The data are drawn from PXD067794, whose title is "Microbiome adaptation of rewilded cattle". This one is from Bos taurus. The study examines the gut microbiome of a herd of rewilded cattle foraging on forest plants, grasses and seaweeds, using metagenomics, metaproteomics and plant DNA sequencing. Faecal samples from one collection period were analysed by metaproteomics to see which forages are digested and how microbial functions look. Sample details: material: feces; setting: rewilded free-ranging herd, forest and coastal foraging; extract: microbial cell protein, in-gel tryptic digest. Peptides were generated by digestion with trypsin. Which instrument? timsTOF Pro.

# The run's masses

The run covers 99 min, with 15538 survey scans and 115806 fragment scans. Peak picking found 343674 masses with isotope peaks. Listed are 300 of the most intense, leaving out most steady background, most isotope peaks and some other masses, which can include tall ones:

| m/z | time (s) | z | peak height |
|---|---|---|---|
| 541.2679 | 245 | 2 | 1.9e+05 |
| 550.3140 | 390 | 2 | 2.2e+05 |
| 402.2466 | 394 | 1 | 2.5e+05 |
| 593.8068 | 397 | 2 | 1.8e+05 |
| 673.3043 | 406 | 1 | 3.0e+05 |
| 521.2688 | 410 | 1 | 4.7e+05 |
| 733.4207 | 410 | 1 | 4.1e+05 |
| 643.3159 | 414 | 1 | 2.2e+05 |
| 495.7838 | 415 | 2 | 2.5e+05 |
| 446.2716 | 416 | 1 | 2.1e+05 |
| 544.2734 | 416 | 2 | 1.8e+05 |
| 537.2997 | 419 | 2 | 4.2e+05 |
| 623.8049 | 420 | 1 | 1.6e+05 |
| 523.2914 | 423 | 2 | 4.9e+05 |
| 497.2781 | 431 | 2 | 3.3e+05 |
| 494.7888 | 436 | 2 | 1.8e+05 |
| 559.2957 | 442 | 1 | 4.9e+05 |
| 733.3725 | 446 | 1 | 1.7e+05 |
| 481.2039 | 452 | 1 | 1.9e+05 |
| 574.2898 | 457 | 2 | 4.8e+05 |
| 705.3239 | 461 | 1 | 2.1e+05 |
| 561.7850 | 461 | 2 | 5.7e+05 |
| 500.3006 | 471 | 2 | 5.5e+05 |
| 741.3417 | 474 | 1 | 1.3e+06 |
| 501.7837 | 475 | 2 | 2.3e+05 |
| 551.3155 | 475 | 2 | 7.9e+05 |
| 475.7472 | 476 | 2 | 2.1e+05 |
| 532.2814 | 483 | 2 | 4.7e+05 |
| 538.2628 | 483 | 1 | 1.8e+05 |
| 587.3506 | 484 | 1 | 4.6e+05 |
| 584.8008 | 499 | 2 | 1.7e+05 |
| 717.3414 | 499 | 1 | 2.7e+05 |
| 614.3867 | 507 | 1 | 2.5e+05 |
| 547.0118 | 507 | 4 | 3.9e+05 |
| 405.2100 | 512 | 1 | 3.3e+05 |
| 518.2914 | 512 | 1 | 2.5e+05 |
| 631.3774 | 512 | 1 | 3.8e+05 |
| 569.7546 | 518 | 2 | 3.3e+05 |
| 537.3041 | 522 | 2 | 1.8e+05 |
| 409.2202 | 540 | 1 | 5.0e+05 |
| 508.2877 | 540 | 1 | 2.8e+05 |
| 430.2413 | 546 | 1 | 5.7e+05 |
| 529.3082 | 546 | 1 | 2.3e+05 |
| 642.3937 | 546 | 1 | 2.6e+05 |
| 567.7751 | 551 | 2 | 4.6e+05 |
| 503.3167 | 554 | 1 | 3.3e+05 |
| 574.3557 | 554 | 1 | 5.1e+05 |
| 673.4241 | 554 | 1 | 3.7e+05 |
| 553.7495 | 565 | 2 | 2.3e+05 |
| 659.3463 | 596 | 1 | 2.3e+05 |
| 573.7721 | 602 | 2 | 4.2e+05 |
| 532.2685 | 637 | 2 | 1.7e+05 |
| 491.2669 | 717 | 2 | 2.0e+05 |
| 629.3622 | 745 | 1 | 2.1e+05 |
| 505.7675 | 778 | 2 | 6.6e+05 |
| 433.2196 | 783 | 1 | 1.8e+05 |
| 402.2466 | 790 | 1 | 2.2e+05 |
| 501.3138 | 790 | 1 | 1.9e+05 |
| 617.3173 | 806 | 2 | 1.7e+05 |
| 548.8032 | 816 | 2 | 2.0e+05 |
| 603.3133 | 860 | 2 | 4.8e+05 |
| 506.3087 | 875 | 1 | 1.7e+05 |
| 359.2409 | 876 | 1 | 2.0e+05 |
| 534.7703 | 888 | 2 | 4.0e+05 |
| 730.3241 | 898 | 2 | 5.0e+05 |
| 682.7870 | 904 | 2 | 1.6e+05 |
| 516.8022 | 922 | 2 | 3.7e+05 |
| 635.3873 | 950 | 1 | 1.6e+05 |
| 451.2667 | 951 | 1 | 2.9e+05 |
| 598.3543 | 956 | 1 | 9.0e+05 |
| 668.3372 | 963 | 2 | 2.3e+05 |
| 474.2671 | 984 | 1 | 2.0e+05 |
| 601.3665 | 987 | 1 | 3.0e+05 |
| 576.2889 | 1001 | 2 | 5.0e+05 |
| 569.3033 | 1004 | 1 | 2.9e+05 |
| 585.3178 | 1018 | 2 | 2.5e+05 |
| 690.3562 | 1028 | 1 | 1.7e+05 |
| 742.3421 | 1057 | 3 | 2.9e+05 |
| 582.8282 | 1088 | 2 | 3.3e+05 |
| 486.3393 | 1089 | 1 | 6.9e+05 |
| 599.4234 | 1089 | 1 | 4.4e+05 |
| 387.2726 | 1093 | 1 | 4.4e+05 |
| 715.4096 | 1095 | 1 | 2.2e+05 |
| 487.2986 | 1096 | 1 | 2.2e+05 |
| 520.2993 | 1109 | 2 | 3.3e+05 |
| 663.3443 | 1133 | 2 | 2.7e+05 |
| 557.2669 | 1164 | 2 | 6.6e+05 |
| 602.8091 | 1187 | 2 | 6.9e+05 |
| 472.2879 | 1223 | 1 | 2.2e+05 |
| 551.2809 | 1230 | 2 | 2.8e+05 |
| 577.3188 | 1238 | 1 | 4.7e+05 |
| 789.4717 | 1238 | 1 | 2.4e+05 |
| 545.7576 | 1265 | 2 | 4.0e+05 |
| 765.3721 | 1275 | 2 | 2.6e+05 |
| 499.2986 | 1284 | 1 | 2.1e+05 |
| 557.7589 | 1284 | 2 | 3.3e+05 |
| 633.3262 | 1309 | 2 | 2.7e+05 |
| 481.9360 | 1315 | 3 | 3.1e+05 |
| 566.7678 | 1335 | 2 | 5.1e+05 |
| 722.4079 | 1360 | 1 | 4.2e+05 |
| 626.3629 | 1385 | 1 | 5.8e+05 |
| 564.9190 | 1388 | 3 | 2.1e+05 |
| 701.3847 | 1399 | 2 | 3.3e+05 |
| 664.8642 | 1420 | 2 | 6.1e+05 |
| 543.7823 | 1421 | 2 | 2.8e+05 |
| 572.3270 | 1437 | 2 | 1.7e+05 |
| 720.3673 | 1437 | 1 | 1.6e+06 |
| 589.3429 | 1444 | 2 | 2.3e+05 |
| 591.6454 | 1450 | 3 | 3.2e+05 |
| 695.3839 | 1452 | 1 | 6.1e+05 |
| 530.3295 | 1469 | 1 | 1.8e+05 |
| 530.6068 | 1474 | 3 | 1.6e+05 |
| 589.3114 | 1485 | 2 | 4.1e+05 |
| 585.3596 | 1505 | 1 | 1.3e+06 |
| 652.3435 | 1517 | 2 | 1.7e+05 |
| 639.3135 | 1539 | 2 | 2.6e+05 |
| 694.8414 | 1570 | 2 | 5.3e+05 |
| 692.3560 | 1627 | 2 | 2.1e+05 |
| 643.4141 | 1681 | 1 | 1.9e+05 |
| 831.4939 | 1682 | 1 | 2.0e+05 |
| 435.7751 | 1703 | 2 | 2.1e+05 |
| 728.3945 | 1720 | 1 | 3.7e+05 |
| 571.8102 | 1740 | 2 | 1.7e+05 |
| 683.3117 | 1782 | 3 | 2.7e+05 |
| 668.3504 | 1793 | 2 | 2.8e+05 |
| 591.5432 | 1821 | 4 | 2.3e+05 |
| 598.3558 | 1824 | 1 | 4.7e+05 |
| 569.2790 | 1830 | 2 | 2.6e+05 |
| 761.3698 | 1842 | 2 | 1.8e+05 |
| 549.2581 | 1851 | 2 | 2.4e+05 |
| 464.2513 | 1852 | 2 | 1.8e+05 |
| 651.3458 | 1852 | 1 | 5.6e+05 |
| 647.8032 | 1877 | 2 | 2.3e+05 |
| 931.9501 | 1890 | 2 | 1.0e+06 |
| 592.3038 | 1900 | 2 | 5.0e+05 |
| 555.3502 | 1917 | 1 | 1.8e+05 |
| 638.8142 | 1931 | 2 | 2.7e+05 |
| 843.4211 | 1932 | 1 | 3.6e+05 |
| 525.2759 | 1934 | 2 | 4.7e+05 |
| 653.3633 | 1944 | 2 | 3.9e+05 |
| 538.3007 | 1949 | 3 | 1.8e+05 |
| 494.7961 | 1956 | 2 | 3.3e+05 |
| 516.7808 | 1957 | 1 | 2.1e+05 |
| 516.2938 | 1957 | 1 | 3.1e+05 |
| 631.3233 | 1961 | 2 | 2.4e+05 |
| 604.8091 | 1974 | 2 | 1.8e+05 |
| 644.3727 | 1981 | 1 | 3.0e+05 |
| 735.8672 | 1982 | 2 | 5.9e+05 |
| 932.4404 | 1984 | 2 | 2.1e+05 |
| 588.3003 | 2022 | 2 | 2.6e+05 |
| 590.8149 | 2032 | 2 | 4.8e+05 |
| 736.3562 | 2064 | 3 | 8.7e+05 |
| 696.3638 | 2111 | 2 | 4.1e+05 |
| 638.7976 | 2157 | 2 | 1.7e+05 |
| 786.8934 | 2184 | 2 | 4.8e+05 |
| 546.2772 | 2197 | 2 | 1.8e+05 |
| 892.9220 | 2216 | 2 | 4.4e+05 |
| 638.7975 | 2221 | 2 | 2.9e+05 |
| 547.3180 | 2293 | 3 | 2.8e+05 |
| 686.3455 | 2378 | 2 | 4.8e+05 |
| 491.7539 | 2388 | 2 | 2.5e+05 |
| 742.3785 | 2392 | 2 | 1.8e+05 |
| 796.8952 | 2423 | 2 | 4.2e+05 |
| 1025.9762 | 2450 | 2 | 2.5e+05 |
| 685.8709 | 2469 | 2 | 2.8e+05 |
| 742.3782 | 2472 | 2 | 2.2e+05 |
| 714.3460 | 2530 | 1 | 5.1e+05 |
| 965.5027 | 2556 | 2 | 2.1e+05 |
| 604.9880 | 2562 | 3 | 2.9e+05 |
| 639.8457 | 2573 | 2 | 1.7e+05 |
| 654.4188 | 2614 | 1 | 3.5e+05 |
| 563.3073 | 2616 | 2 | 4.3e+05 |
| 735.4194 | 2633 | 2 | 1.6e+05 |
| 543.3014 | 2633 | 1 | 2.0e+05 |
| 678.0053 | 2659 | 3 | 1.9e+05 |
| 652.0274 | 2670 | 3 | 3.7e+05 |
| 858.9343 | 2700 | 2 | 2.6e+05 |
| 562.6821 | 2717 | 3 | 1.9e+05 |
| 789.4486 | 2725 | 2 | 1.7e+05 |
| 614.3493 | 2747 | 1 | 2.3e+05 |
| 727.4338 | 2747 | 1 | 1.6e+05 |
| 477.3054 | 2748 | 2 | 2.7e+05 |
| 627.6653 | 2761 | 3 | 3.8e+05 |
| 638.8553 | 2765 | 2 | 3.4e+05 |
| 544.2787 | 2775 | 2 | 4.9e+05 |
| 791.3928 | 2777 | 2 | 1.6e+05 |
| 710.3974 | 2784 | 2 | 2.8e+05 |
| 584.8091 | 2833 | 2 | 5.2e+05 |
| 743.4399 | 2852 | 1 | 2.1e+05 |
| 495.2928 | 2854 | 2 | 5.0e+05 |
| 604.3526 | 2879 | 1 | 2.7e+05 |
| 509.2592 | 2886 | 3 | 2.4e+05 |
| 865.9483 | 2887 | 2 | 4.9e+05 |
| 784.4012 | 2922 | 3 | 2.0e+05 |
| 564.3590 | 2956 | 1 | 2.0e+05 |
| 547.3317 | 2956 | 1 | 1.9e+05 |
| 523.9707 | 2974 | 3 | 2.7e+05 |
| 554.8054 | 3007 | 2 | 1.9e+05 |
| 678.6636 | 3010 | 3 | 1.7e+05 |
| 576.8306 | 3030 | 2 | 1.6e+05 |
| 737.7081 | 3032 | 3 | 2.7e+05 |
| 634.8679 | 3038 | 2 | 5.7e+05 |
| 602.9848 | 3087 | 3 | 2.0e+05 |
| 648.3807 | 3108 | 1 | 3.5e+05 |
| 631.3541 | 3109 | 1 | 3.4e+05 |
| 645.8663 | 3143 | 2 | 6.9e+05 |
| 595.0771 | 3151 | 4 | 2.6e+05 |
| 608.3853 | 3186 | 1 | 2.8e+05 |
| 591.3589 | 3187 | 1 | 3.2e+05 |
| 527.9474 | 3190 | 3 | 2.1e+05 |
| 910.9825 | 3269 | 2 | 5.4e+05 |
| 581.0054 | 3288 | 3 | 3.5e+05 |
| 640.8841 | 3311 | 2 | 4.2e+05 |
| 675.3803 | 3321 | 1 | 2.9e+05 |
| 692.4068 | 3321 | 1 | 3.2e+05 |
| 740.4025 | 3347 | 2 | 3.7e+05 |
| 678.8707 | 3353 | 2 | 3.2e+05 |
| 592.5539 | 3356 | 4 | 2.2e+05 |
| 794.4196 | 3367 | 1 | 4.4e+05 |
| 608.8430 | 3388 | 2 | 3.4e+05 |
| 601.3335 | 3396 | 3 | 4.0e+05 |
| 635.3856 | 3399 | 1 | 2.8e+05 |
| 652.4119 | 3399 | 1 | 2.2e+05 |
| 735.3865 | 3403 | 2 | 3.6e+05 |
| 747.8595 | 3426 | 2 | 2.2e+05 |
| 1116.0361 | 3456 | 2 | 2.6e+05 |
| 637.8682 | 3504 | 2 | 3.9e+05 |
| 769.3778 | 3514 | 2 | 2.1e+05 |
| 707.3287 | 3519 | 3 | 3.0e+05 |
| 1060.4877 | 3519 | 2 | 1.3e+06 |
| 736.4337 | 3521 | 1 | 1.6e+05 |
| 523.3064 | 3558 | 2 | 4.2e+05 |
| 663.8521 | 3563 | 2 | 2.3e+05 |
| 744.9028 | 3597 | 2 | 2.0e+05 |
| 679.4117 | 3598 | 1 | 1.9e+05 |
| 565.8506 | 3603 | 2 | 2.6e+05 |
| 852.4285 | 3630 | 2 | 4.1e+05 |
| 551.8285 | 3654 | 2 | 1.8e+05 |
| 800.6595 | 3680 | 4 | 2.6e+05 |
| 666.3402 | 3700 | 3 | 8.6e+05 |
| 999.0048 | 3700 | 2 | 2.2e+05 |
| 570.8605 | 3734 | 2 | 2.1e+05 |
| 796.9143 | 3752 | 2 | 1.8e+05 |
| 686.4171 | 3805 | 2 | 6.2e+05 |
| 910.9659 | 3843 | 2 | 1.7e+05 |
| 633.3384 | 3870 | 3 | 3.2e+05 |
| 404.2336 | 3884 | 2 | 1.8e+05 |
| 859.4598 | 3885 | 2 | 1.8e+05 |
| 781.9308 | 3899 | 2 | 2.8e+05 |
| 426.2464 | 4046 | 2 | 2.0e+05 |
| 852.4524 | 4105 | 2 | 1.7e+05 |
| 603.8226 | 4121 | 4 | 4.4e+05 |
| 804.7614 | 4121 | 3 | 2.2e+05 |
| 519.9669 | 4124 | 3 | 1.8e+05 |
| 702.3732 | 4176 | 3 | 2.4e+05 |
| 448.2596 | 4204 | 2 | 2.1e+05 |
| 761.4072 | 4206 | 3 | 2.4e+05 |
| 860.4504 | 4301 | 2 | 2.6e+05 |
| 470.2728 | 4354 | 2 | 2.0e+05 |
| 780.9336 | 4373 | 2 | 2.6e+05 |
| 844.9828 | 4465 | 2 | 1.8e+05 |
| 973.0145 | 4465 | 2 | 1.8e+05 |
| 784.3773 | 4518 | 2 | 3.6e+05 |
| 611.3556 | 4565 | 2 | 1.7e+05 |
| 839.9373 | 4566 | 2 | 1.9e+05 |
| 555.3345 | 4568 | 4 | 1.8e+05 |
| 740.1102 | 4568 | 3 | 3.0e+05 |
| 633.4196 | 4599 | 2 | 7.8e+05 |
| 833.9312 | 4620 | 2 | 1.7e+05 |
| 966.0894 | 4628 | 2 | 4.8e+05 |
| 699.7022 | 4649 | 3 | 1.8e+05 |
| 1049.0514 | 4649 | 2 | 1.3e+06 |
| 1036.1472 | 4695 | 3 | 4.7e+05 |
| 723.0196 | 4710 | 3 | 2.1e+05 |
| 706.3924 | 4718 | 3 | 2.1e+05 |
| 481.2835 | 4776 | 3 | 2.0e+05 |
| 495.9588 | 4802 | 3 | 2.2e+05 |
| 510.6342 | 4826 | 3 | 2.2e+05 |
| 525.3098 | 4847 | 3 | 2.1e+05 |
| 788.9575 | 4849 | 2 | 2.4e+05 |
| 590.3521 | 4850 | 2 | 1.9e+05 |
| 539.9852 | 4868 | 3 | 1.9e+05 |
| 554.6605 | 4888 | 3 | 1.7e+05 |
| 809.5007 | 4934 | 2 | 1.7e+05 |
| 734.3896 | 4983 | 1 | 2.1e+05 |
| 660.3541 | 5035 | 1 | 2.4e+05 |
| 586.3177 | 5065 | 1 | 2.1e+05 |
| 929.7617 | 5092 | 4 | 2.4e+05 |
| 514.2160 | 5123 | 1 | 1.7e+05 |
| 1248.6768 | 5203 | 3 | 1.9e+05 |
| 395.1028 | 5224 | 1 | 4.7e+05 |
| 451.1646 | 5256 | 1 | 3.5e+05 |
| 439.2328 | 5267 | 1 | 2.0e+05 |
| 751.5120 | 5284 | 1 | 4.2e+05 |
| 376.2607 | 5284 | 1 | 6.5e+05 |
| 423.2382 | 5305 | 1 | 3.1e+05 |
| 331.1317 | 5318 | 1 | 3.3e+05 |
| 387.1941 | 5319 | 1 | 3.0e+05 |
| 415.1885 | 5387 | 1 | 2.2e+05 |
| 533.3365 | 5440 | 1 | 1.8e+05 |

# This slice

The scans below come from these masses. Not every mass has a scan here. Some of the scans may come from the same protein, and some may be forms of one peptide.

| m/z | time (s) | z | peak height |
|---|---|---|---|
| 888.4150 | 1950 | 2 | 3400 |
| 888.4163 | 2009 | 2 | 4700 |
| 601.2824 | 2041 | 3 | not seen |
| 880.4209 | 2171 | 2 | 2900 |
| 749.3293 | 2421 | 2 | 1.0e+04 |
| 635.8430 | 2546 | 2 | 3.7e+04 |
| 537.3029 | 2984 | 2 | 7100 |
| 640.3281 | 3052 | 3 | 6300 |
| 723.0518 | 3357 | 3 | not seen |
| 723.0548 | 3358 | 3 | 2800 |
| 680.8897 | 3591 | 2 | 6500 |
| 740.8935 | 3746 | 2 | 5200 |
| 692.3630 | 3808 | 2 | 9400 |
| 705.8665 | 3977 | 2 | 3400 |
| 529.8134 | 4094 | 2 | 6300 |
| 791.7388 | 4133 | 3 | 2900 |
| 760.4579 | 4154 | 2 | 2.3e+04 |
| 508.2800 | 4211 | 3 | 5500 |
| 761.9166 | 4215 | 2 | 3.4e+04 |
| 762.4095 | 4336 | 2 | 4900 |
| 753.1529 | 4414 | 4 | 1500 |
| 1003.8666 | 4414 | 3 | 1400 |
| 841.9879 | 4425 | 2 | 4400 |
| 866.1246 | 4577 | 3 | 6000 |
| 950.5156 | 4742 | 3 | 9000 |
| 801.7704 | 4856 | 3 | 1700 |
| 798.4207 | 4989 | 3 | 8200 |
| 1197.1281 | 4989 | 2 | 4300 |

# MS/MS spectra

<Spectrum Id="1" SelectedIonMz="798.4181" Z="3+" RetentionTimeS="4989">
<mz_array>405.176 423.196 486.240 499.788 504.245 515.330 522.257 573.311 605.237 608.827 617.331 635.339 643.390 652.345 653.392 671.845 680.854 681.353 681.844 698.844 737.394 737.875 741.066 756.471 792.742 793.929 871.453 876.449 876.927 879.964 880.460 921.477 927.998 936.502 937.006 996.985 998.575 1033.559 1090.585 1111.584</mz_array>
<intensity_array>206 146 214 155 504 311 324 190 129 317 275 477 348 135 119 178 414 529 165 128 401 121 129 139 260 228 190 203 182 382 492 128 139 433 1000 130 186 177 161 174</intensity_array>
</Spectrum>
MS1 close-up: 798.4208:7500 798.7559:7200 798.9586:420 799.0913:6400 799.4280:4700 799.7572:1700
Shortlist:
  ATYSVLGDILGSAM(ox)QNLQNLLR [99%]
From: Pregnancy zone protein (LOC506828, F1MJK3)
Fragment annotation:
- y4, 515.330
- y5, 643.390
- y6, 756.471
- y8, 998.575
- y8^2, 499.788
- y9^2, 573.311
- y10^2, 608.827
- y11^2, 652.345
- y12^2, 680.854
- y13^2, 737.394
- y14^2, 793.929
- y16^2, 879.964
- y17^2, 936.502
- b5, 522.257
- b6, 635.339
- b10, 1033.559
- b11, 1090.585
- y12-H2O^2, 671.845
- y16-NH3^2, 871.453
- y17-NH3^2, 927.998
- b4-H2O, 405.176
- b5-H2O, 504.245
- b6-H2O, 617.331
- prec-NH3^3, 792.742
- y12^2 isotope, 681.353
- y16^2 isotope, 880.460

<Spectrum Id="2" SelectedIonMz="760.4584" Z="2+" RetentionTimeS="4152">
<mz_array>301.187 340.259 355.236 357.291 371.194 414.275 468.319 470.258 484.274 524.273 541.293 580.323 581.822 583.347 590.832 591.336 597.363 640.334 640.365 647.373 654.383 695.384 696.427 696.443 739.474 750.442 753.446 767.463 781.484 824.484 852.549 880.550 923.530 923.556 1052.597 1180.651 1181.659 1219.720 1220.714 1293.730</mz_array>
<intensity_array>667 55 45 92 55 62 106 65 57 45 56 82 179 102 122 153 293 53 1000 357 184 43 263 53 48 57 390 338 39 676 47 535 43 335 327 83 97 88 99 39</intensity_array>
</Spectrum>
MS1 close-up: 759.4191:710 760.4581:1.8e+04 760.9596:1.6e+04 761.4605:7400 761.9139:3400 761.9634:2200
Shortlist:
  LLLQEVALPEIPGK [99%]
From: Pregnancy zone protein (LOC506828, F1MJK3)
Fragment annotation:
- y3, 301.187
- y4, 414.275
- y6, 640.365
- y7, 753.446
- y8, 824.484
- y9, 923.556
- y10, 1052.597
- y11, 1180.651
- y11^2, 590.832
- y12, 1293.730
- y12^2, 647.373
- b3, 340.259
- b4, 468.319
- b5, 597.363
- b6, 696.427
- b7, 767.463
- b8, 880.550
- b11, 1219.720
- y11-H2O^2, 581.822
- b7-NH3, 750.442
- a7, 739.474
- a8, 852.549
- internal-LLQ, 355.236
- internal-LQE, 371.194
- internal-LQEV, 470.258
- internal-LLQE, 484.274
- y11^2 isotope, 591.336
- y11 isotope, 1181.659
- b11 isotope, 1220.714

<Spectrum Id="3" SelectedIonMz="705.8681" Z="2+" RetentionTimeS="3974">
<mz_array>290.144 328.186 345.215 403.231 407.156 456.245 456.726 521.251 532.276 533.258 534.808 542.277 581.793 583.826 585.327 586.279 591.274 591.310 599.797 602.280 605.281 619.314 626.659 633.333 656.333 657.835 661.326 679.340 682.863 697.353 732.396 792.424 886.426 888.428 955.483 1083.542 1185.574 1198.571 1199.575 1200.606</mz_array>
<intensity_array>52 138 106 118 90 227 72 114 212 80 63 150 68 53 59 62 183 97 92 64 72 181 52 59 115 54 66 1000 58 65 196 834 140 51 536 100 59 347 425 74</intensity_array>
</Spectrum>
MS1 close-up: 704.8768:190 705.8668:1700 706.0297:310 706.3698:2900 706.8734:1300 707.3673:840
Shortlist:
  VLDQYIFELS(fo)R [85%]
  something else [15%]
From: Vitamin D-binding protein (GC, Q3MHN5)
Fragment annotation:
- y2, 290.144
- y3, 403.231
- y4, 532.276
- y5, 679.340
- y6, 792.424
- y7, 955.483
- y8, 1083.542
- y8^2, 542.277
- y9, 1198.571
- y9^2, 599.797
- y10^2, 656.333
- b3, 328.186
- b4, 456.245
- b5, 619.314
- b6, 732.396
- y5-H2O, 661.326
- y9-NH3^2, 591.274
- b5-NH3, 602.280
- a5, 591.310
- prec-NH3^2, 697.353
- internal-DQY, 407.156
- y9 isotope, 1199.575

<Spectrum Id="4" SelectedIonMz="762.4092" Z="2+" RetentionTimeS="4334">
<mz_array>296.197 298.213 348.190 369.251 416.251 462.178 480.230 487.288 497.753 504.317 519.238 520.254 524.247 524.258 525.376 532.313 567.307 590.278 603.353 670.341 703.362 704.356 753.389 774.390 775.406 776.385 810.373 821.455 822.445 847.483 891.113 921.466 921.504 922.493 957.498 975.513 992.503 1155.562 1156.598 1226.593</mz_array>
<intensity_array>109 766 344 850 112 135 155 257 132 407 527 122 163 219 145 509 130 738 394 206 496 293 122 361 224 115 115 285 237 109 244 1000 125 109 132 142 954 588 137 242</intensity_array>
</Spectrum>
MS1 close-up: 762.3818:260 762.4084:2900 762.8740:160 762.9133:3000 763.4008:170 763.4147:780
Shortlist:
  ALLAYAFALAGDQ(deam)AK [95%]
From: Pregnancy zone protein (LOC506828, F1MJK3)
Fragment annotation:
- y5, 519.238
- y6, 590.278
- y7, 703.362
- y8, 774.390
- y9, 921.466
- y10, 992.503
- y11, 1155.562
- y12, 1226.593
- y13^2, 670.341
- b3, 298.213
- b4, 369.251
- b5, 532.313
- b6, 603.353
- b8, 821.455
- a5, 504.317
- prec-H2O^2, 753.389
- internal-LAY, 348.190

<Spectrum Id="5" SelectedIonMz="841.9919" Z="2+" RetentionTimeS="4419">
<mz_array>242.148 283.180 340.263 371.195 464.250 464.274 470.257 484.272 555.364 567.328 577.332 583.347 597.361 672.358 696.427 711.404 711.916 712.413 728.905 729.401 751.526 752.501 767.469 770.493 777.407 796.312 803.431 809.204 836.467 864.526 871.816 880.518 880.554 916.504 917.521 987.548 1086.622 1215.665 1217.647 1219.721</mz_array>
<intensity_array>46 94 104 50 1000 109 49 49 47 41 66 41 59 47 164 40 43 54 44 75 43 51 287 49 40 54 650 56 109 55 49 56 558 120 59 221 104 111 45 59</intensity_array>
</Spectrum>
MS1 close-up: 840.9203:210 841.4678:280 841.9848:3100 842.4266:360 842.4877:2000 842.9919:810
Compared with scan 2, this peptide measures about 163.07 Da heavier. The peaks in common include that scan's b3, b5, b6, b7, b8 and b11. Shifted by that mass: that scan's y3 to 464.250 (y4 here), y4 to 577.332 (y5 here), y6 to 803.431 (y7 here), y7 to 916.504 (y8 here), y8 to 987.548 (y9 here).
Shortlist:
  LLLQEVALPEIPGKY [99%]
From: Pregnancy zone protein (LOC506828, F1MJK3)
Fragment annotation:
- y4, 464.250
- y5, 577.332
- y7, 803.431
- y8, 916.504
- y9, 987.548
- y10, 1086.622
- y11, 1215.665
- y12^2, 672.358
- y13^2, 728.905
- b3, 340.263
- b5, 597.361
- b6, 696.427
- b7, 767.469
- b8, 880.554
- b11, 1219.721
- internal-LQ, 242.148
- internal-LQEV, 470.257
- y13^2 isotope, 729.401

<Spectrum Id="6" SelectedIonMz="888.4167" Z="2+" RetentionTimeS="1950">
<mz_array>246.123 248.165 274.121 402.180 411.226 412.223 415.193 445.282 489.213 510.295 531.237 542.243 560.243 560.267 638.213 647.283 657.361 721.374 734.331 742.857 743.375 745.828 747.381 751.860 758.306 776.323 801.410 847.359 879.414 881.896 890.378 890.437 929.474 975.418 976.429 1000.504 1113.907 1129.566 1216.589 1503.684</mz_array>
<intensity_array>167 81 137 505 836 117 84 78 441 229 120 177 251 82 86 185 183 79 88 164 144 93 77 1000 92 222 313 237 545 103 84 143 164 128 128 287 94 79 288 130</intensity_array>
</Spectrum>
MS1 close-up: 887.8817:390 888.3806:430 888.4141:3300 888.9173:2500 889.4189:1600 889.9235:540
Shortlist:
  AW(ox)QSASEAQGSFVYTK [75%]
  something else [25%]
From: Pregnancy zone protein (LOC506828, F1MJK3), if the peptide is right
Fragment annotation:
- y2, 248.165
- y3, 411.226
- y4, 510.295
- y5, 657.361
- y7, 801.410
- y8, 929.474
- y9, 1000.504
- y10, 1129.566
- y11, 1216.589
- y14^2, 751.860
- b2, 274.121
- b3, 402.180
- b4, 489.213
- b5, 560.243
- b6, 647.283
- b7, 776.323
- b8, 847.359
- b9, 975.418
- y14-H2O^2, 742.857
- b5-H2O, 542.243
- b7-H2O, 758.306
- a2, 246.123
- prec-H2O^2, 879.414
- b9 isotope, 976.429

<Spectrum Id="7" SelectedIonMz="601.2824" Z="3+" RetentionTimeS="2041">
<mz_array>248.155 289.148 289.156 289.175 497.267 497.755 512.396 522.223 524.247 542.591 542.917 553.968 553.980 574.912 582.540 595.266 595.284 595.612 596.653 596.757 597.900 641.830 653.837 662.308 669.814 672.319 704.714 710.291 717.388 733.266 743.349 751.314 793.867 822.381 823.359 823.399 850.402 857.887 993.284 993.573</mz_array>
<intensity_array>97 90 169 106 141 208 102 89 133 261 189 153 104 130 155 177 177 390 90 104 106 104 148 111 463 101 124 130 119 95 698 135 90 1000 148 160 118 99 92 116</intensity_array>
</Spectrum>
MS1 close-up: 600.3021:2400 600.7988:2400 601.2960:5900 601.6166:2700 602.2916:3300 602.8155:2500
Shortlist:
  SAGTFSEEFQ(deam)VDEAKR [80%]
  something else [20%]
From: Pregnancy zone protein (LOC506828, F1MJK3), if the peptide is right
Fragment annotation:
- y6, 717.388
- y11^2, 669.814
- y12^2, 743.349
- y13^2, 793.867
- y14^2, 822.381
- y15^2, 857.887
- prec-H2O^3, 595.284
- prec-NH3^3, 595.612

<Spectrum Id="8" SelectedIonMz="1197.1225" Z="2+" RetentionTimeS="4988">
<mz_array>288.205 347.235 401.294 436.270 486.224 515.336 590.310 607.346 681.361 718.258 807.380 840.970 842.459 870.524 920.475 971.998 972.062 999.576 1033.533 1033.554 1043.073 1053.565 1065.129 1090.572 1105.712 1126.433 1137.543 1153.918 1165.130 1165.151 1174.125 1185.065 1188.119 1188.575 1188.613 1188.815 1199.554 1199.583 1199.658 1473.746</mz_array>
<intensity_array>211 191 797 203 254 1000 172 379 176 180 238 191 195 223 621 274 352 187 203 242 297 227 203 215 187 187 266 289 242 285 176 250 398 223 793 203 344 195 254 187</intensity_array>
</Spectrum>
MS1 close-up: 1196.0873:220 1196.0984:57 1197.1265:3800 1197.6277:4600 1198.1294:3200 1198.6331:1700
Same neutral mass as scan 1, at another charge and at about the same time. The peaks in common include that scan's b10, b11 and y4.
Shortlist:
  ATYSVLGDILGSAM(ox)QNLQNLLR [90%]
From: Pregnancy zone protein (LOC506828, F1MJK3)
Fragment annotation:
- y2, 288.205
- y3, 401.294
- y4, 515.336
- y7, 870.524
- b8, 807.380
- b9, 920.475
- b10, 1033.554
- b11, 1090.572
- y15-H2O^2, 842.459
- prec-CH4SO^2, 1165.130
- prec-H2O^2, 1188.119
- prec-NH3^2, 1188.613

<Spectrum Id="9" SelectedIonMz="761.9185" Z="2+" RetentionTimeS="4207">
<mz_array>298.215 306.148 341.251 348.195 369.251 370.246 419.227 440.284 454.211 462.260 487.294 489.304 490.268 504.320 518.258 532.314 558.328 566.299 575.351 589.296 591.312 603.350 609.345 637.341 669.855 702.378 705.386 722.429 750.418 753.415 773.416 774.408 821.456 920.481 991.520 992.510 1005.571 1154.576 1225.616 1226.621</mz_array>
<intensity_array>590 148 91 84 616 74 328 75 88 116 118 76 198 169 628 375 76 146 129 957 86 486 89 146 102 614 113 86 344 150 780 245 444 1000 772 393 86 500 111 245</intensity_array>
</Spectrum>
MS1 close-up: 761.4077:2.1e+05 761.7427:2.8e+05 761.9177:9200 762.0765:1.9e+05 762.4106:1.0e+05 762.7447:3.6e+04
Compared with scan 4, the neutral mass is about 0.98 Da lighter. Recurring here: scan 4's b3, b4, b5, b6 and b8. Shifted by that mass: that scan's y5 to 518.258, y6 to 589.296, y7 to 702.378, y8 to 773.416, y9 to 920.481.
Shortlist:
  ALLAYAFALAGDQAK [99%]
From: Pregnancy zone protein (LOC506828, F1MJK3)
Fragment annotation:
- y5, 518.258
- y6, 589.296
- y7, 702.378
- y8, 773.416
- y9, 920.481
- y10, 991.520
- y11, 1154.576
- y12, 1225.616
- y13^2, 669.855
- b3, 298.215
- b4, 369.251
- b5, 532.314
- b6, 603.350
- b7, 750.418
- b8, 821.456
- b10, 1005.571
- a5, 504.320
- a7, 722.429
- prec-NH3^2, 753.415
- internal-LAY, 348.195
- internal-LAYA, 419.227

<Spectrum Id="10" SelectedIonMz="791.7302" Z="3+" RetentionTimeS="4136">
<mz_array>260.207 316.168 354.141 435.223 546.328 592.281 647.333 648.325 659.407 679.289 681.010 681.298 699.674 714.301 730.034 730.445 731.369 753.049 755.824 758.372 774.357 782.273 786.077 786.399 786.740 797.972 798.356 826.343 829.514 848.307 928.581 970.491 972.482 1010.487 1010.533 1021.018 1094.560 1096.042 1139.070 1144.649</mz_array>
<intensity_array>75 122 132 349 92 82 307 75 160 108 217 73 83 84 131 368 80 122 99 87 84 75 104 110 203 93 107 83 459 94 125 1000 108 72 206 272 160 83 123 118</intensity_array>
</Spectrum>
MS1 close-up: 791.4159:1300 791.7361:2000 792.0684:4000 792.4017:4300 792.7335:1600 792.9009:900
Shortlist:
  (pyro)-QQNPNGGFSSTQDTVVALQALSK [90%]
From: Pregnancy zone protein (LOC506828, F1MJK3)
Fragment annotation:
- y5, 546.328
- y6, 659.407
- y7, 730.445
- y8, 829.514
- y9, 928.581
- y11, 1144.649
- y20^2, 1010.533
- b3, 354.141
- b7, 679.289
- b8, 826.343
- a8, 798.356

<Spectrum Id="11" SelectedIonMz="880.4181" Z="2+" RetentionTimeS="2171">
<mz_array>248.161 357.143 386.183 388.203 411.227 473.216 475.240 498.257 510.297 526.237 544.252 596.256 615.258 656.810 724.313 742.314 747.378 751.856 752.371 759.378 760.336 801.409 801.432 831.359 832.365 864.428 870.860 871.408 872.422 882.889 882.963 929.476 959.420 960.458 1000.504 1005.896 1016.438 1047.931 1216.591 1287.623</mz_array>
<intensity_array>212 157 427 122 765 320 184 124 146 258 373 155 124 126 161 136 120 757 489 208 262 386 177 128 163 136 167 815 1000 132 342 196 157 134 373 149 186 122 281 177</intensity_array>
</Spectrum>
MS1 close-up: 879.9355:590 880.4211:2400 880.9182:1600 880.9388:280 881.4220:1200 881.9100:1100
Shortlist:
  AWQSASEAQGSFVYTK [99%]
From: Pregnancy zone protein (LOC506828, F1MJK3)
Fragment annotation:
- y2, 248.161
- y3, 411.227
- y4, 510.297
- y7, 801.409
- y8, 929.476
- y9, 1000.504
- y11, 1216.591
- y12, 1287.623
- y14^2, 751.856
- b3, 386.183
- b4, 473.216
- b5, 544.252
- b7, 760.336
- b8, 831.359
- b9, 959.420
- b10, 1016.438
- b5-H2O, 526.237
- b7-H2O, 742.314
- prec-H2O^2, 871.408

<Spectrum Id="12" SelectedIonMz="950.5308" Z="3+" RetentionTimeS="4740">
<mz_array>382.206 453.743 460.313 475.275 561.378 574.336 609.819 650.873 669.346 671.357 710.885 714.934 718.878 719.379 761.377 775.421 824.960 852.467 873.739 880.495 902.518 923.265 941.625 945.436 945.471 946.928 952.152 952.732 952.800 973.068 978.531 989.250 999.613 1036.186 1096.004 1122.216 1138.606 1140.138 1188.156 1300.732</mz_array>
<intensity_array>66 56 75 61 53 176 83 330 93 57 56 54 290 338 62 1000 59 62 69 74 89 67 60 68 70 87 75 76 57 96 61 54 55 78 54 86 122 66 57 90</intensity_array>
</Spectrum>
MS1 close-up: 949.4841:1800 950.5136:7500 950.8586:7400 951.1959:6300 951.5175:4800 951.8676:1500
Shortlist:
  FAQKVPTAHLEDVLPLAEDITTILSK [90%]
From: Vitamin D-binding protein (GC, Q3MHN5)
Fragment annotation:
- y4, 460.313
- y12, 1300.732
- y12^2, 650.873
- y21^2, 1138.606
- y22^2, 1188.156
- b5, 574.336
- b12^2, 669.346
- b13^2, 718.878
- b14^2, 775.421
- b16^2, 880.495
- b13^2 isotope, 719.379

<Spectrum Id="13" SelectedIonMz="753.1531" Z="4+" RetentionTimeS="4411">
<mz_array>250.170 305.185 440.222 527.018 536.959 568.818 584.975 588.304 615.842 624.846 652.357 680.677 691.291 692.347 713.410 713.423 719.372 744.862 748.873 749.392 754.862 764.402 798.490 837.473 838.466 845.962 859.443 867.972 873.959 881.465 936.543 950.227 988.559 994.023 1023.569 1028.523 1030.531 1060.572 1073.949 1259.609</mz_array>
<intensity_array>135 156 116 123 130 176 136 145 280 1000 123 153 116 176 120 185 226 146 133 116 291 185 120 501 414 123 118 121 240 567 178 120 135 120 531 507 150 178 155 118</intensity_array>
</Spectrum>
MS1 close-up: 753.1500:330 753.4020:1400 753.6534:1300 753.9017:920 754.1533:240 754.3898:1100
Shortlist:
  AVDKSVLLM(ox)KPEAEFSPQSVYN(deam)LLSVK [50%]
  something else [50%]
From: Pregnancy zone protein (LOC506828, F1MJK3), if the peptide is right
Fragment annotation:
- y7, 837.473
- y8, 936.543
- y9, 1023.569
- y11^2, 624.846
- b7, 713.423
- b14^2, 764.402
- b16^2, 881.465
- b18^2, 994.023
- y11-H2O^2, 615.842
- b19-H2O^2, 1028.523

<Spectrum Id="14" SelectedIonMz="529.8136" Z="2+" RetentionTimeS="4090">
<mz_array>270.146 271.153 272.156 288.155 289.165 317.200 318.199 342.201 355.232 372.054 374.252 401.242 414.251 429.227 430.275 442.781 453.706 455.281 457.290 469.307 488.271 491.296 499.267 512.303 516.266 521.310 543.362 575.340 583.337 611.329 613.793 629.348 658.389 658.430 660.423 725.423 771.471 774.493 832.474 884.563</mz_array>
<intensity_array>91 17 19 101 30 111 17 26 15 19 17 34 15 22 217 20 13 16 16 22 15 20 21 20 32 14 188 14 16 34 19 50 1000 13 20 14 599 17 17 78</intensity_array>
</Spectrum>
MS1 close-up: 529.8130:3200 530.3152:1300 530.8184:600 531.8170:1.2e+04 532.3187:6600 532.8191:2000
Shortlist:
  SSLLDILAAR [99%]
From: Broad substrate specificity ATP-binding cassette transporter ABCG2 (ABCG2, Q4GZT4)
Fragment annotation:
- y4, 430.275
- y5, 543.362
- y6, 658.389
- y7, 771.471
- y8, 884.563
- y8^2, 442.781
- b3, 288.155
- b4, 401.242
- b5, 516.266
- b6, 629.348
- b3-H2O, 270.146
- a5, 488.271
- internal-LLD, 342.201

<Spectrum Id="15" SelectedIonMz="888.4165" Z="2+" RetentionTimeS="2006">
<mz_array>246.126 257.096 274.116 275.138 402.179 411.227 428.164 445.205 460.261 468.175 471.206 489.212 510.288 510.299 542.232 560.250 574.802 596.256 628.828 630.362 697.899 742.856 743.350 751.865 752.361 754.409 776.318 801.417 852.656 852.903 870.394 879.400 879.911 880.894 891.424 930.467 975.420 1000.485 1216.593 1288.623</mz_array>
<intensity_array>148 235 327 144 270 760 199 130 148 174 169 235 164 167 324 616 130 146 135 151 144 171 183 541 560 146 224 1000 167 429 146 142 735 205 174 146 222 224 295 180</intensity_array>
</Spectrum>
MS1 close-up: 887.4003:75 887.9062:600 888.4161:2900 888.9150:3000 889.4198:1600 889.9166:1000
Compared with scan 11, the neutral mass is about 16.00 Da heavier. Shared peaks include that scan's y3, y7, y11 and y14^2. Shifted by that mass: that scan's b3 to 402.179, b4 to 489.212, b5 to 560.250, b7 to 776.318, b9 to 975.420.
Shortlist:
  AW(ox)QSASEAQGSFVYTK [90%]
From: Pregnancy zone protein (LOC506828, F1MJK3)
Fragment annotation:
- y3, 411.227
- y7, 801.417
- y11, 1216.593
- y14^2, 751.865
- y15^2, 852.903
- b2, 274.116
- b3, 402.179
- b4, 489.212
- b5, 560.250
- b7, 776.318
- b9, 975.420
- y14-H2O^2, 742.856
- y14-NH3^2, 743.350
- b4-H2O, 471.206
- b5-H2O, 542.232
- a2, 246.126
- prec-NH3^2, 879.911
- y14^2 isotope, 752.361

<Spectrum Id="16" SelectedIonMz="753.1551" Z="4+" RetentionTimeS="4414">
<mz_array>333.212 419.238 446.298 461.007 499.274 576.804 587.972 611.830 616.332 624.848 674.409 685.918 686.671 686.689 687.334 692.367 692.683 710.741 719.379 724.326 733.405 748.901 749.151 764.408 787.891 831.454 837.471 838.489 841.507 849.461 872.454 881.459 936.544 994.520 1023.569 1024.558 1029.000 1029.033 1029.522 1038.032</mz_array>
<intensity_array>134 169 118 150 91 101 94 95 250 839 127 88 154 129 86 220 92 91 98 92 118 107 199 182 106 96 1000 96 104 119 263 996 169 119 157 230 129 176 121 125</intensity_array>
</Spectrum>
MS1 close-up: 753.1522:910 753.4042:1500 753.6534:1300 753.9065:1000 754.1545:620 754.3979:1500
Shortlist:
  AVDKSVLLM(ox)KPEAEFSPQSVYN(deam)LLSVK [85%]
  something else [15%]
From: Pregnancy zone protein (LOC506828, F1MJK3)
Fragment annotation:
- y3, 333.212
- y4, 446.298
- y6, 674.409
- y7, 837.471
- y7^2, 419.238
- y8, 936.544
- y9, 1023.569
- y11^2, 624.848
- b14^2, 764.408
- b16^2, 881.459
- b16^3, 587.972
- y11-NH3^2, 616.332
- b16-H2O^2, 872.454
- b19-NH3^2, 1029.033
- prec-NH3^4, 748.901
- prec-NH3^4 isotope, 749.151

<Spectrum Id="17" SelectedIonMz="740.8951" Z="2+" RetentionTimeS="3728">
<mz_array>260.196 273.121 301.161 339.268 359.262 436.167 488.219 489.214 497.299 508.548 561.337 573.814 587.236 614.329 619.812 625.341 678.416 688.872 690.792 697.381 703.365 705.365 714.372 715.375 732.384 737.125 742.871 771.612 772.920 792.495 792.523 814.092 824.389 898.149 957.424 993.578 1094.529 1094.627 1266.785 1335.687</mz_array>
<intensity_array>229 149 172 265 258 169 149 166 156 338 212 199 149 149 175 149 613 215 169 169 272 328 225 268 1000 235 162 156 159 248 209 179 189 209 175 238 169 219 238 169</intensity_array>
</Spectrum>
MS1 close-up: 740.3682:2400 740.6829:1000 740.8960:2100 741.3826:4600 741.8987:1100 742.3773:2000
Shortlist:
  SQGNTW(ox)LTAFVLK [60%]
  something else [40%]
From: Pregnancy zone protein (LOC506828, F1MJK3), if the peptide is right
Fragment annotation:
- y2, 260.196
- y3, 359.262
- y6, 678.416
- y8, 993.578
- y8^2, 497.299
- y9, 1094.627
- y12^2, 697.381
- b3, 273.121
- b5, 488.219
- y12-NH3^2, 688.872
- b9-H2O, 957.424
- prec-NH3^2, 732.384

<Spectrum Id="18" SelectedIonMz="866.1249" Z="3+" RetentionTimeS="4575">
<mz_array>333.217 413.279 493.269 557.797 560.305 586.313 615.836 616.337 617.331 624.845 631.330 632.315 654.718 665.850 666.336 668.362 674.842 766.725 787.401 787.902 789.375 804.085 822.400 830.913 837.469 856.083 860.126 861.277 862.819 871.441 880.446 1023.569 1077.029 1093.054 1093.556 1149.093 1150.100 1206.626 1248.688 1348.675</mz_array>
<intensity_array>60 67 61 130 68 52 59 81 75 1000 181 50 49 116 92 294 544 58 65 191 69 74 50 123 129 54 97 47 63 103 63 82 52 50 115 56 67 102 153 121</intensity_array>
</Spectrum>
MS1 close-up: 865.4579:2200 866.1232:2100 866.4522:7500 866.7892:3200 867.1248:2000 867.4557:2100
Against scan 16, the neutral mass is about 413.24 Da lighter. The peaks in common include that scan's y3, y7, y9 and y11^2. Shifted by that mass, divided by the ion's charge: scan 16's b14^2 to 557.797 (b10^2 here), b16^2 to 674.842 (b12^2 here).
Shortlist:
  SVLLM(ox)KPEAEFSPQSVYN(deam)LLSVK [90%]
From: Pregnancy zone protein (LOC506828, F1MJK3)
Fragment annotation:
- y3, 333.217
- y7, 837.469
- y9, 1023.569
- y11, 1248.688
- y11^2, 624.845
- y12^2, 668.362
- y20^2, 1149.093
- y21^3, 804.085
- b4, 413.279
- b5, 560.305
- b9^2, 493.269
- b10^2, 557.797
- b11^2, 631.330
- b12, 1348.675
- b12^2, 674.842
- b14^2, 787.401
- b15^2, 830.913
- b16^2, 880.446
- y11-H2O^2, 615.836
- y11-NH3^2, 616.337
- b12-H2O^2, 665.850
- b12-NH3^2, 666.336
- b15-NH3^2, 822.400
- b16-H2O^2, 871.441
- prec-H2O^3, 860.126

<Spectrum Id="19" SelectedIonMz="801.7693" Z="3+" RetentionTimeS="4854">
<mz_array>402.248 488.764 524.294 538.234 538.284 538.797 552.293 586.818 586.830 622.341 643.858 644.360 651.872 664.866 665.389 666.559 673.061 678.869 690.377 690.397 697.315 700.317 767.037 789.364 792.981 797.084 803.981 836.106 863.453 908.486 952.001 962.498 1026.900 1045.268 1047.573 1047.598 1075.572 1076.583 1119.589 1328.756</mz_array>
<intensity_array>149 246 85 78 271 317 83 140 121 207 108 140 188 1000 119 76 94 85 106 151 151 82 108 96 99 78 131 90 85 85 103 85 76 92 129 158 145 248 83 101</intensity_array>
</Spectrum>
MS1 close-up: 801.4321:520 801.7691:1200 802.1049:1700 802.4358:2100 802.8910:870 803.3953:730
Shortlist:
  VPTAHLEDVLPLAEDITTILSK(fo) [15%]
  VPTAHLEDVLPLAEDITTILS(fo)K [10%]
  VPTAHLEDVLPLAEDIT(fo)TILSK [5%]
  VPTAHLEDVLPLAEDITT(fo)ILSK [5%]
  something else [65%]
From: Vitamin D-binding protein (GC, Q3MHN5), if the peptide is right
Fragment annotation (top candidate):
- y6, 690.397
- y7^2, 402.248
- y9, 1047.573
- y12, 1328.756
- y12^2, 664.866
- b9, 962.498
- b10, 1075.572
- b10^2, 538.284
- b11^2, 586.818
- b13^2, 678.869

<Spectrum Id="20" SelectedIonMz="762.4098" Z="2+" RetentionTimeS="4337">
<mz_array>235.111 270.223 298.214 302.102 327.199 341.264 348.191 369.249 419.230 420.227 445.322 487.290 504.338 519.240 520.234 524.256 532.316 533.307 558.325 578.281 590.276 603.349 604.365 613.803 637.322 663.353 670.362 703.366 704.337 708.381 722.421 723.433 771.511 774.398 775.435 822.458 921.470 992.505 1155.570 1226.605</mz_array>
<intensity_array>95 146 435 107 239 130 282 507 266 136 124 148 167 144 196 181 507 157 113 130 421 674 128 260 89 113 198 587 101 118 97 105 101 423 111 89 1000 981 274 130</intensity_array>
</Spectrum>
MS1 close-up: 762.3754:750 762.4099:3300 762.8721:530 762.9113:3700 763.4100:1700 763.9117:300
The same precursor as scan 4 and at about the same time. Shared peaks include that scan's y5, y6, y7, y8, y9, y10, y11 and y12.
Shortlist:
  ALLAYAFALAGDQ(deam)AK [90%]
From: Pregnancy zone protein (LOC506828, F1MJK3)
Fragment annotation:
- y5, 519.240
- y6, 590.276
- y7, 703.366
- y8, 774.398
- y9, 921.470
- y10, 992.505
- y11, 1155.570
- y11^2, 578.281
- y12, 1226.605
- y12^2, 613.803
- b3, 298.214
- b4, 369.249
- b5, 532.316
- b6, 603.349
- a3, 270.223
- internal-LAY, 348.191
- internal-LAYA, 419.230

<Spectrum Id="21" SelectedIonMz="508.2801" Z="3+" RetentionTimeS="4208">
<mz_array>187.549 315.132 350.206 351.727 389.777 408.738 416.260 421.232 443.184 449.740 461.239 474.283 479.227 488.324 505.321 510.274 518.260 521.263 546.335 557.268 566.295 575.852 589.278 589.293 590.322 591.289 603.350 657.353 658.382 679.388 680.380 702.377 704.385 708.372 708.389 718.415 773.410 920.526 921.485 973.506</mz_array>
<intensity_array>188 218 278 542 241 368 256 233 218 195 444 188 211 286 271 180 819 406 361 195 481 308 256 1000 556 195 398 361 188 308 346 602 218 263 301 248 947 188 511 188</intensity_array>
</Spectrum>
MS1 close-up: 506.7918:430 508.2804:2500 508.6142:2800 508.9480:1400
The same neutral mass as scan 9, at another charge and at about the same time. The peaks in common include scan 9's b6, y5, y6, y7 and y8.
Shortlist:
  ALLAYAFALAGDQAK [90%]
From: Pregnancy zone protein (LOC506828, F1MJK3)
Fragment annotation:
- y4, 461.239
- y5, 518.260
- y6, 589.293
- y7, 702.377
- y8, 773.410
- b6, 603.350
- y10-H2O, 973.506
- internal-DQA, 315.132

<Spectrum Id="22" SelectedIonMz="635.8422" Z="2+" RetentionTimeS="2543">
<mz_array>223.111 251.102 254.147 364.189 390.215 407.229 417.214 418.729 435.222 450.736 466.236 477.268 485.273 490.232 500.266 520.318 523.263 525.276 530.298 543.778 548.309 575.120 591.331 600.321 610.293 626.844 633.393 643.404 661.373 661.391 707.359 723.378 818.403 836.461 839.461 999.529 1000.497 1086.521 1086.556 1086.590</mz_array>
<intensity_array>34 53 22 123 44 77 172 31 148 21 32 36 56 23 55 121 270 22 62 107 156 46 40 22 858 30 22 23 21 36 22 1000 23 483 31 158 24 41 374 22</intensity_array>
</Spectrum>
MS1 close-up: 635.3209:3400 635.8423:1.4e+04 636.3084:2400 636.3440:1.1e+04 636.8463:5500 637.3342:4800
Shortlist:
  AISYLISGYQR [99%]
From: Pregnancy zone protein (LOC506828, F1MJK3)
Fragment annotation:
- y3, 466.236
- y4, 523.263
- y5, 610.293
- y6, 723.378
- y7, 836.461
- y7^2, 418.729
- y8, 999.529
- y8^2, 500.266
- y9, 1086.556
- y9^2, 543.778
- y10^2, 600.321
- b4, 435.222
- b5, 548.309
- b6, 661.391
- b3-H2O, 254.147
- b4-H2O, 417.214
- b5-H2O, 530.298
- a4, 407.229
- a6, 633.393
- prec-H2O^2, 626.844
- internal-SY, 251.102
- internal-ISYL, 477.268

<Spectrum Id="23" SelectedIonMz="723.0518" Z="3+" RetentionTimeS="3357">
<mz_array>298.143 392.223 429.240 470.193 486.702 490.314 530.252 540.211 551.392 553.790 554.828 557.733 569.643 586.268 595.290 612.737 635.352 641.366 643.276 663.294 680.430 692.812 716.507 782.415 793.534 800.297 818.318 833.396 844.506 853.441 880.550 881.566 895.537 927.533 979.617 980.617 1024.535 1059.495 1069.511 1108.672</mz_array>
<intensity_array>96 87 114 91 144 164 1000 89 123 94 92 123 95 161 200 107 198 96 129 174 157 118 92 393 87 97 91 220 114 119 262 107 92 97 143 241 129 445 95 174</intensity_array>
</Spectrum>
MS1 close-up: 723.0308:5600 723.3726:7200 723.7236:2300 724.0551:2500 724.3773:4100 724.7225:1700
Shortlist:
  DTVIKPLLVEPEGIEREET [90%]
From: Pregnancy zone protein (LOC506828, F1MJK3)
Fragment annotation:
- y5, 663.294
- y7, 833.396
- y9, 1059.495
- y9^2, 530.252
- b4, 429.240
- b8, 880.550
- b9, 979.617
- b9^2, 490.314
- b10, 1108.672
- b10^2, 554.828
- b18^2, 1024.535
- y10-NH3^2, 586.268
- b3-H2O, 298.143

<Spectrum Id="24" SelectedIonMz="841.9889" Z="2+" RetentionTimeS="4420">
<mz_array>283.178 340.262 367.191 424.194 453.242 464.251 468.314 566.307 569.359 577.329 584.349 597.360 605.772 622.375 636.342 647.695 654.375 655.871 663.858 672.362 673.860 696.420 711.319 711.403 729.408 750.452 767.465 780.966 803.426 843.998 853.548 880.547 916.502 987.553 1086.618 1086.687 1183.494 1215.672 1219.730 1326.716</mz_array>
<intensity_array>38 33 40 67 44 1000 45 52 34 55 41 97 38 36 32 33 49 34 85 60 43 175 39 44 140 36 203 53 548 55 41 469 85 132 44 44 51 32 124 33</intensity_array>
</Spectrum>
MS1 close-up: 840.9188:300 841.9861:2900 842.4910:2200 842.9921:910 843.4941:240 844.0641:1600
The same precursor as scan 5 and at about the same time. Shared peaks include that scan's y4, y5, y7, y8, y9, y10, y11 and y12^2.
Shortlist:
  LLLQEVALPEIPGKY [99%]
From: Pregnancy zone protein (LOC506828, F1MJK3)
Fragment annotation:
- y3, 367.191
- y4, 464.251
- y5, 577.329
- y7, 803.426
- y8, 916.502
- y9, 987.553
- y10, 1086.618
- y11, 1215.672
- y12^2, 672.362
- b3, 340.262
- b4, 468.314
- b5, 597.360
- b6, 696.420
- b7, 767.465
- b8, 880.547
- b11, 1219.730
- y12-NH3, 1326.716
- y12-NH3^2, 663.858
- b7-NH3, 750.452
- internal-PGK, 283.178

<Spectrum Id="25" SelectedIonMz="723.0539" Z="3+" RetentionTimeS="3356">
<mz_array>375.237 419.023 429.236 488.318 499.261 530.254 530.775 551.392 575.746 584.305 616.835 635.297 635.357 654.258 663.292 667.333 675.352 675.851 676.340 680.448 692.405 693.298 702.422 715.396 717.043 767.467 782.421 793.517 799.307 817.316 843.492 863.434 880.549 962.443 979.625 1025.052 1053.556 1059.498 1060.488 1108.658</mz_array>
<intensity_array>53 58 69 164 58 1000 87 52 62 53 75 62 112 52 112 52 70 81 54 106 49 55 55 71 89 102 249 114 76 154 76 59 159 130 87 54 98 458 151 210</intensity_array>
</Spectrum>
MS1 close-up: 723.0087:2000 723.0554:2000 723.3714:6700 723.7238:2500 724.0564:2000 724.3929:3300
Same precursor as scan 23 and at about the same time. Recurring here: that scan's b4, b8, b9, b10, y5, y9 and y9^2.
Shortlist:
  DTVIKPLLVEPEGIEREET [90%]
From: Pregnancy zone protein (LOC506828, F1MJK3)
Fragment annotation:
- y5, 663.292
- y8, 962.443
- y9, 1059.498
- y9^2, 530.254
- b4, 429.236
- b7, 767.467
- b8, 880.549
- b9, 979.625
- b10, 1108.658
- y11-H2O^2, 635.297
- b7-H2O^2, 375.237
- prec-H2O^3, 717.043

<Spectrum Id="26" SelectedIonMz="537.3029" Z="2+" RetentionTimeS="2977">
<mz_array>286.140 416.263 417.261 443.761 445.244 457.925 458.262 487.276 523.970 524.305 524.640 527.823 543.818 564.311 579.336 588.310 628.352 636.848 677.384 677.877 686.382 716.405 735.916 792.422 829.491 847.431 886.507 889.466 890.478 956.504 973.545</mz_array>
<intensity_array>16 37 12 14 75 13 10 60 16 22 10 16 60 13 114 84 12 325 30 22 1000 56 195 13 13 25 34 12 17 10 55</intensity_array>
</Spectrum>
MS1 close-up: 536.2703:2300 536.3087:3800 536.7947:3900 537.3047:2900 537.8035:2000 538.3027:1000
Shortlist:
  LLSDLLPM(ox)R [35%]
  WVAASAKSPR isolated at M+1 [5%]
  something else [60%]
From: Broad substrate specificity ATP-binding cassette transporter ABCG2 (ABCG2, Q4GZT4), if the peptide is right
Fragment annotation (top candidate):
- y7, 847.431
- y5-NH3, 628.352
- b5-H2O, 524.305

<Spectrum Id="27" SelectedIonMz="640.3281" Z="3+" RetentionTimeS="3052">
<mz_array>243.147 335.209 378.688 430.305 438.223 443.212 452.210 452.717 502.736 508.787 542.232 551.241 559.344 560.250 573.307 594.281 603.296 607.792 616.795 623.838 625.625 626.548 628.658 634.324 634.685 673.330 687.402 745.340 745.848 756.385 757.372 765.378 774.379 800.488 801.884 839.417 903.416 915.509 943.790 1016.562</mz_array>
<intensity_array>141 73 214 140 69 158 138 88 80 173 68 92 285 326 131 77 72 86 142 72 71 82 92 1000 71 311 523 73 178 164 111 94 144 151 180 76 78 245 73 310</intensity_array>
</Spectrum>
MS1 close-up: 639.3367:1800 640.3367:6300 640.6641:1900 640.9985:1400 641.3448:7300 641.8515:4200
Shortlist:
  (cam)-GKFPDATETDLQELVAK [50%]
  GK(cam)FPDATETDLQELVAK [20%]
  something else [30%]
From: Vitamin D-binding protein (GC, Q3MHN5), if the peptide is right
Fragment annotation (top candidate):
- y4, 430.305
- y5, 559.344
- y6, 687.402
- y7, 800.488
- y8, 915.509
- y9, 1016.562
- y9^2, 508.787
- y10^2, 573.307
- y11^2, 623.838
- y14^2, 765.378
- b2, 243.147
- b6, 673.330
- b7, 774.379
- b8, 903.416
- b8^2, 452.210
- b9^2, 502.736
- b10^2, 560.250
- b11^2, 616.795
- b13^2, 745.340
- b14^2, 801.884
- y14-H2O^2, 756.385
- b7-H2O^2, 378.688
- b8-H2O^2, 443.212
- b10-H2O^2, 551.241
- b11-H2O^2, 607.792
- prec-H2O^3, 634.324

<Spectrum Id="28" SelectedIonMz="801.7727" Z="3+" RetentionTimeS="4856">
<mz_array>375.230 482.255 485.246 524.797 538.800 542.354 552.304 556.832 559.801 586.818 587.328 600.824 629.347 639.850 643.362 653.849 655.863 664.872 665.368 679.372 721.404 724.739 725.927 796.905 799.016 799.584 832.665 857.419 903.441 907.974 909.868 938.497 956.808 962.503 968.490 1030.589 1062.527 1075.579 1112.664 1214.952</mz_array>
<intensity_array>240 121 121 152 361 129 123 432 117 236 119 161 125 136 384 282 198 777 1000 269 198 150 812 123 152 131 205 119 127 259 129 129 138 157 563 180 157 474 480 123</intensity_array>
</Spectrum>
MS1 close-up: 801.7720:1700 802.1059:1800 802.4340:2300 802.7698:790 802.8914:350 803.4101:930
Shortlist:
  VPTAHLEDVLPLAEDITTILSK(fo) [30%]
  something else [70%]
From: Vitamin D-binding protein (GC, Q3MHN5), if the peptide is right
Fragment annotation:
- y3, 375.230
- y10^2, 559.801
- y12^2, 664.872
- y13^2, 721.404
- b9, 962.503
- b10, 1075.579
- b11^2, 586.818
- b12^2, 643.362
- b17^2, 907.974
- y12-H2O^2, 655.863
- y12^2 isotope, 665.368

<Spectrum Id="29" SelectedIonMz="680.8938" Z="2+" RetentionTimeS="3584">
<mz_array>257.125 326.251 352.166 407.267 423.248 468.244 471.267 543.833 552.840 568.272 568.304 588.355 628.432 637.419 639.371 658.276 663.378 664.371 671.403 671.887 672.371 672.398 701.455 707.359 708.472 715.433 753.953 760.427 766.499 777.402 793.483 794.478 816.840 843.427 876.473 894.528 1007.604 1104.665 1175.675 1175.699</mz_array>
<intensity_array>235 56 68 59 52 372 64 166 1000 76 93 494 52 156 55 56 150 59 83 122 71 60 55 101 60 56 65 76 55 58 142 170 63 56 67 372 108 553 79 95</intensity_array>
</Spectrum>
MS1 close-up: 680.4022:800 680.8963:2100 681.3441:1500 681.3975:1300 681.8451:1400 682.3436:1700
Shortlist:
  GQAPLTLLVGYTK [99%]
From: Vitamin D-binding protein (GC, Q3MHN5)
Fragment annotation:
- y4, 468.244
- y7, 793.483
- y8, 894.528
- y9, 1007.604
- y10, 1104.665
- y10^2, 552.840
- y11, 1175.699
- y11^2, 588.355
- b3, 257.125
- b6, 568.304
- b8, 794.478
- y10-H2O^2, 543.833
- b7-H2O, 663.378
- b7-NH3, 664.371
- prec-H2O^2, 671.887
- prec-NH3^2, 672.371

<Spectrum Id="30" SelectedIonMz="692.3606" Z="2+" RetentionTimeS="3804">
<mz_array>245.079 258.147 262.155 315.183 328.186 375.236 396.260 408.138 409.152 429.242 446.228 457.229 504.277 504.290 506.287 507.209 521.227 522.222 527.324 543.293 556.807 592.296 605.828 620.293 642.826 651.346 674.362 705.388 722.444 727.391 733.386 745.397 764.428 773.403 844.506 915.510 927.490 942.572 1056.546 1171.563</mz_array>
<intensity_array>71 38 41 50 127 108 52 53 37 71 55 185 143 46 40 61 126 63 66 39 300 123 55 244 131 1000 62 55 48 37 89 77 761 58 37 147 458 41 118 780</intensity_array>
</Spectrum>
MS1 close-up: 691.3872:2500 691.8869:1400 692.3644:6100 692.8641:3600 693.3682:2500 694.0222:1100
Against scan 3, the neutral mass is about 27.02 Da lighter. Recurring here: that scan's b3. Moved by the same mass, divided by the ion's charge: scan 3's y8 to 1056.546, y9 to 1171.563, y10^2 to 642.826.
Shortlist:
  VLDQ(deam)YIFELSR [99%]
From: Vitamin D-binding protein (GC, Q3MHN5)
Fragment annotation:
- y3, 375.236
- y4, 504.277
- y5, 651.346
- y6, 764.428
- y7, 927.490
- y8, 1056.546
- y9, 1171.563
- y10^2, 642.826
- b3, 328.186
- b4, 457.229
- b5, 620.293
- a5, 592.296
- internal-DQ(deam), 245.079
- internal-DQ(deam)Y, 408.138
- internal-LDQ(deam)Y, 521.227

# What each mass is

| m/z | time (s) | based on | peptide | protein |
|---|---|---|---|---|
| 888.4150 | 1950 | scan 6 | AW(ox)QSASEAQGSFVYTK (uncertain) | Pregnancy zone protein (F1MJK3), if the peptide is right |
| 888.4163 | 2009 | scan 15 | AW(ox)QSASEAQGSFVYTK | Pregnancy zone protein (F1MJK3) |
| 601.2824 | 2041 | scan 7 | SAGTFSEEFQ(deam)VDEAKR (uncertain) | Pregnancy zone protein (F1MJK3), if the peptide is right |
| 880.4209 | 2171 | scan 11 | AWQSASEAQGSFVYTK | Pregnancy zone protein (F1MJK3) |
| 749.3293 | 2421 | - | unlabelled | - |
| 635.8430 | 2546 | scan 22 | AISYLISGYQR | Pregnancy zone protein (F1MJK3) |
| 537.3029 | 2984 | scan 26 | LLSDLLPM(ox)R (only a guess) | ABCG2, if the peptide is right |
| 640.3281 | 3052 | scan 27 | (cam)-GKFPDATETDLQELVAK (only a guess) | GC, if the peptide is right |
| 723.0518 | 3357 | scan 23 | DTVIKPLLVEPEGIEREET | Pregnancy zone protein (F1MJK3) |
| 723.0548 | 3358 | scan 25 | DTVIKPLLVEPEGIEREET | Pregnancy zone protein (F1MJK3) |
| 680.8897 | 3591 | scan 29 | GQAPLTLLVGYTK | GC |
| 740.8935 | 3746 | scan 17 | SQGNTW(ox)LTAFVLK (uncertain) | Pregnancy zone protein (F1MJK3), if the peptide is right |
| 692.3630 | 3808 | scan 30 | VLDQ(deam)YIFELSR | GC |
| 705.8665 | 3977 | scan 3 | VLDQYIFELS(fo)R | GC |
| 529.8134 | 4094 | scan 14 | SSLLDILAAR | ABCG2 |
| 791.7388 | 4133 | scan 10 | (pyro)-QQNPNGGFSSTQDTVVALQALSK | Pregnancy zone protein (F1MJK3) |
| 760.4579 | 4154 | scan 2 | LLLQEVALPEIPGK | Pregnancy zone protein (F1MJK3) |
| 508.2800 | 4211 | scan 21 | ALLAYAFALAGDQAK | Pregnancy zone protein (F1MJK3) |
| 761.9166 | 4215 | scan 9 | ALLAYAFALAGDQAK | Pregnancy zone protein (F1MJK3) |
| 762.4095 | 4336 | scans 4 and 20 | ALLAYAFALAGDQ(deam)AK | Pregnancy zone protein (F1MJK3) |
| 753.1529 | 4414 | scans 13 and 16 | AVDKSVLLM(ox)KPEAEFSPQSVYN(deam)LLSVK | Pregnancy zone protein (F1MJK3) |
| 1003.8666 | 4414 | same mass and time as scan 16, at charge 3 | AVDKSVLLM(ox)KPEAEFSPQSVYN(deam)LLSVK | Pregnancy zone protein (F1MJK3) |
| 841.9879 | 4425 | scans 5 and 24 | LLLQEVALPEIPGKY | Pregnancy zone protein (F1MJK3) |
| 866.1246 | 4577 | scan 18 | SVLLM(ox)KPEAEFSPQSVYN(deam)LLSVK | Pregnancy zone protein (F1MJK3) |
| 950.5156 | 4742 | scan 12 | FAQKVPTAHLEDVLPLAEDITTILSK | GC |
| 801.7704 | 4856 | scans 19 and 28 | VPTAHLEDVLPLAEDITTILSK(fo) (only a guess) | GC, if the peptide is right |
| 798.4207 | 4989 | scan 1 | ATYSVLGDILGSAM(ox)QNLQNLLR | Pregnancy zone protein (F1MJK3) |
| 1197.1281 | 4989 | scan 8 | ATYSVLGDILGSAM(ox)QNLQNLLR | Pregnancy zone protein (F1MJK3) |

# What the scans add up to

- Scans 1, 2, 4, 5, 8, 9, 10, 11, 15, 16, 18, 20, 21, 22, 23, 24 and 25: 10 peptides of Pregnancy zone protein (LOC506828, F1MJK3). These scans cover residues 595-621, 912-930, 961-982, 1019-1029, 1146-1176, 1255-1277 and 1312-1326 of its 1491 residues. Scans 6, 7, 13 and 17 may belong here too.
- Scans 3, 12, 29 and 30: 3 peptides of Vitamin D-binding protein (GC, Q3MHN5). These scans cover residues 168-180, 239-264 and 341-351 of its 474 residues. Scans 19, 27 and 28 may belong here too.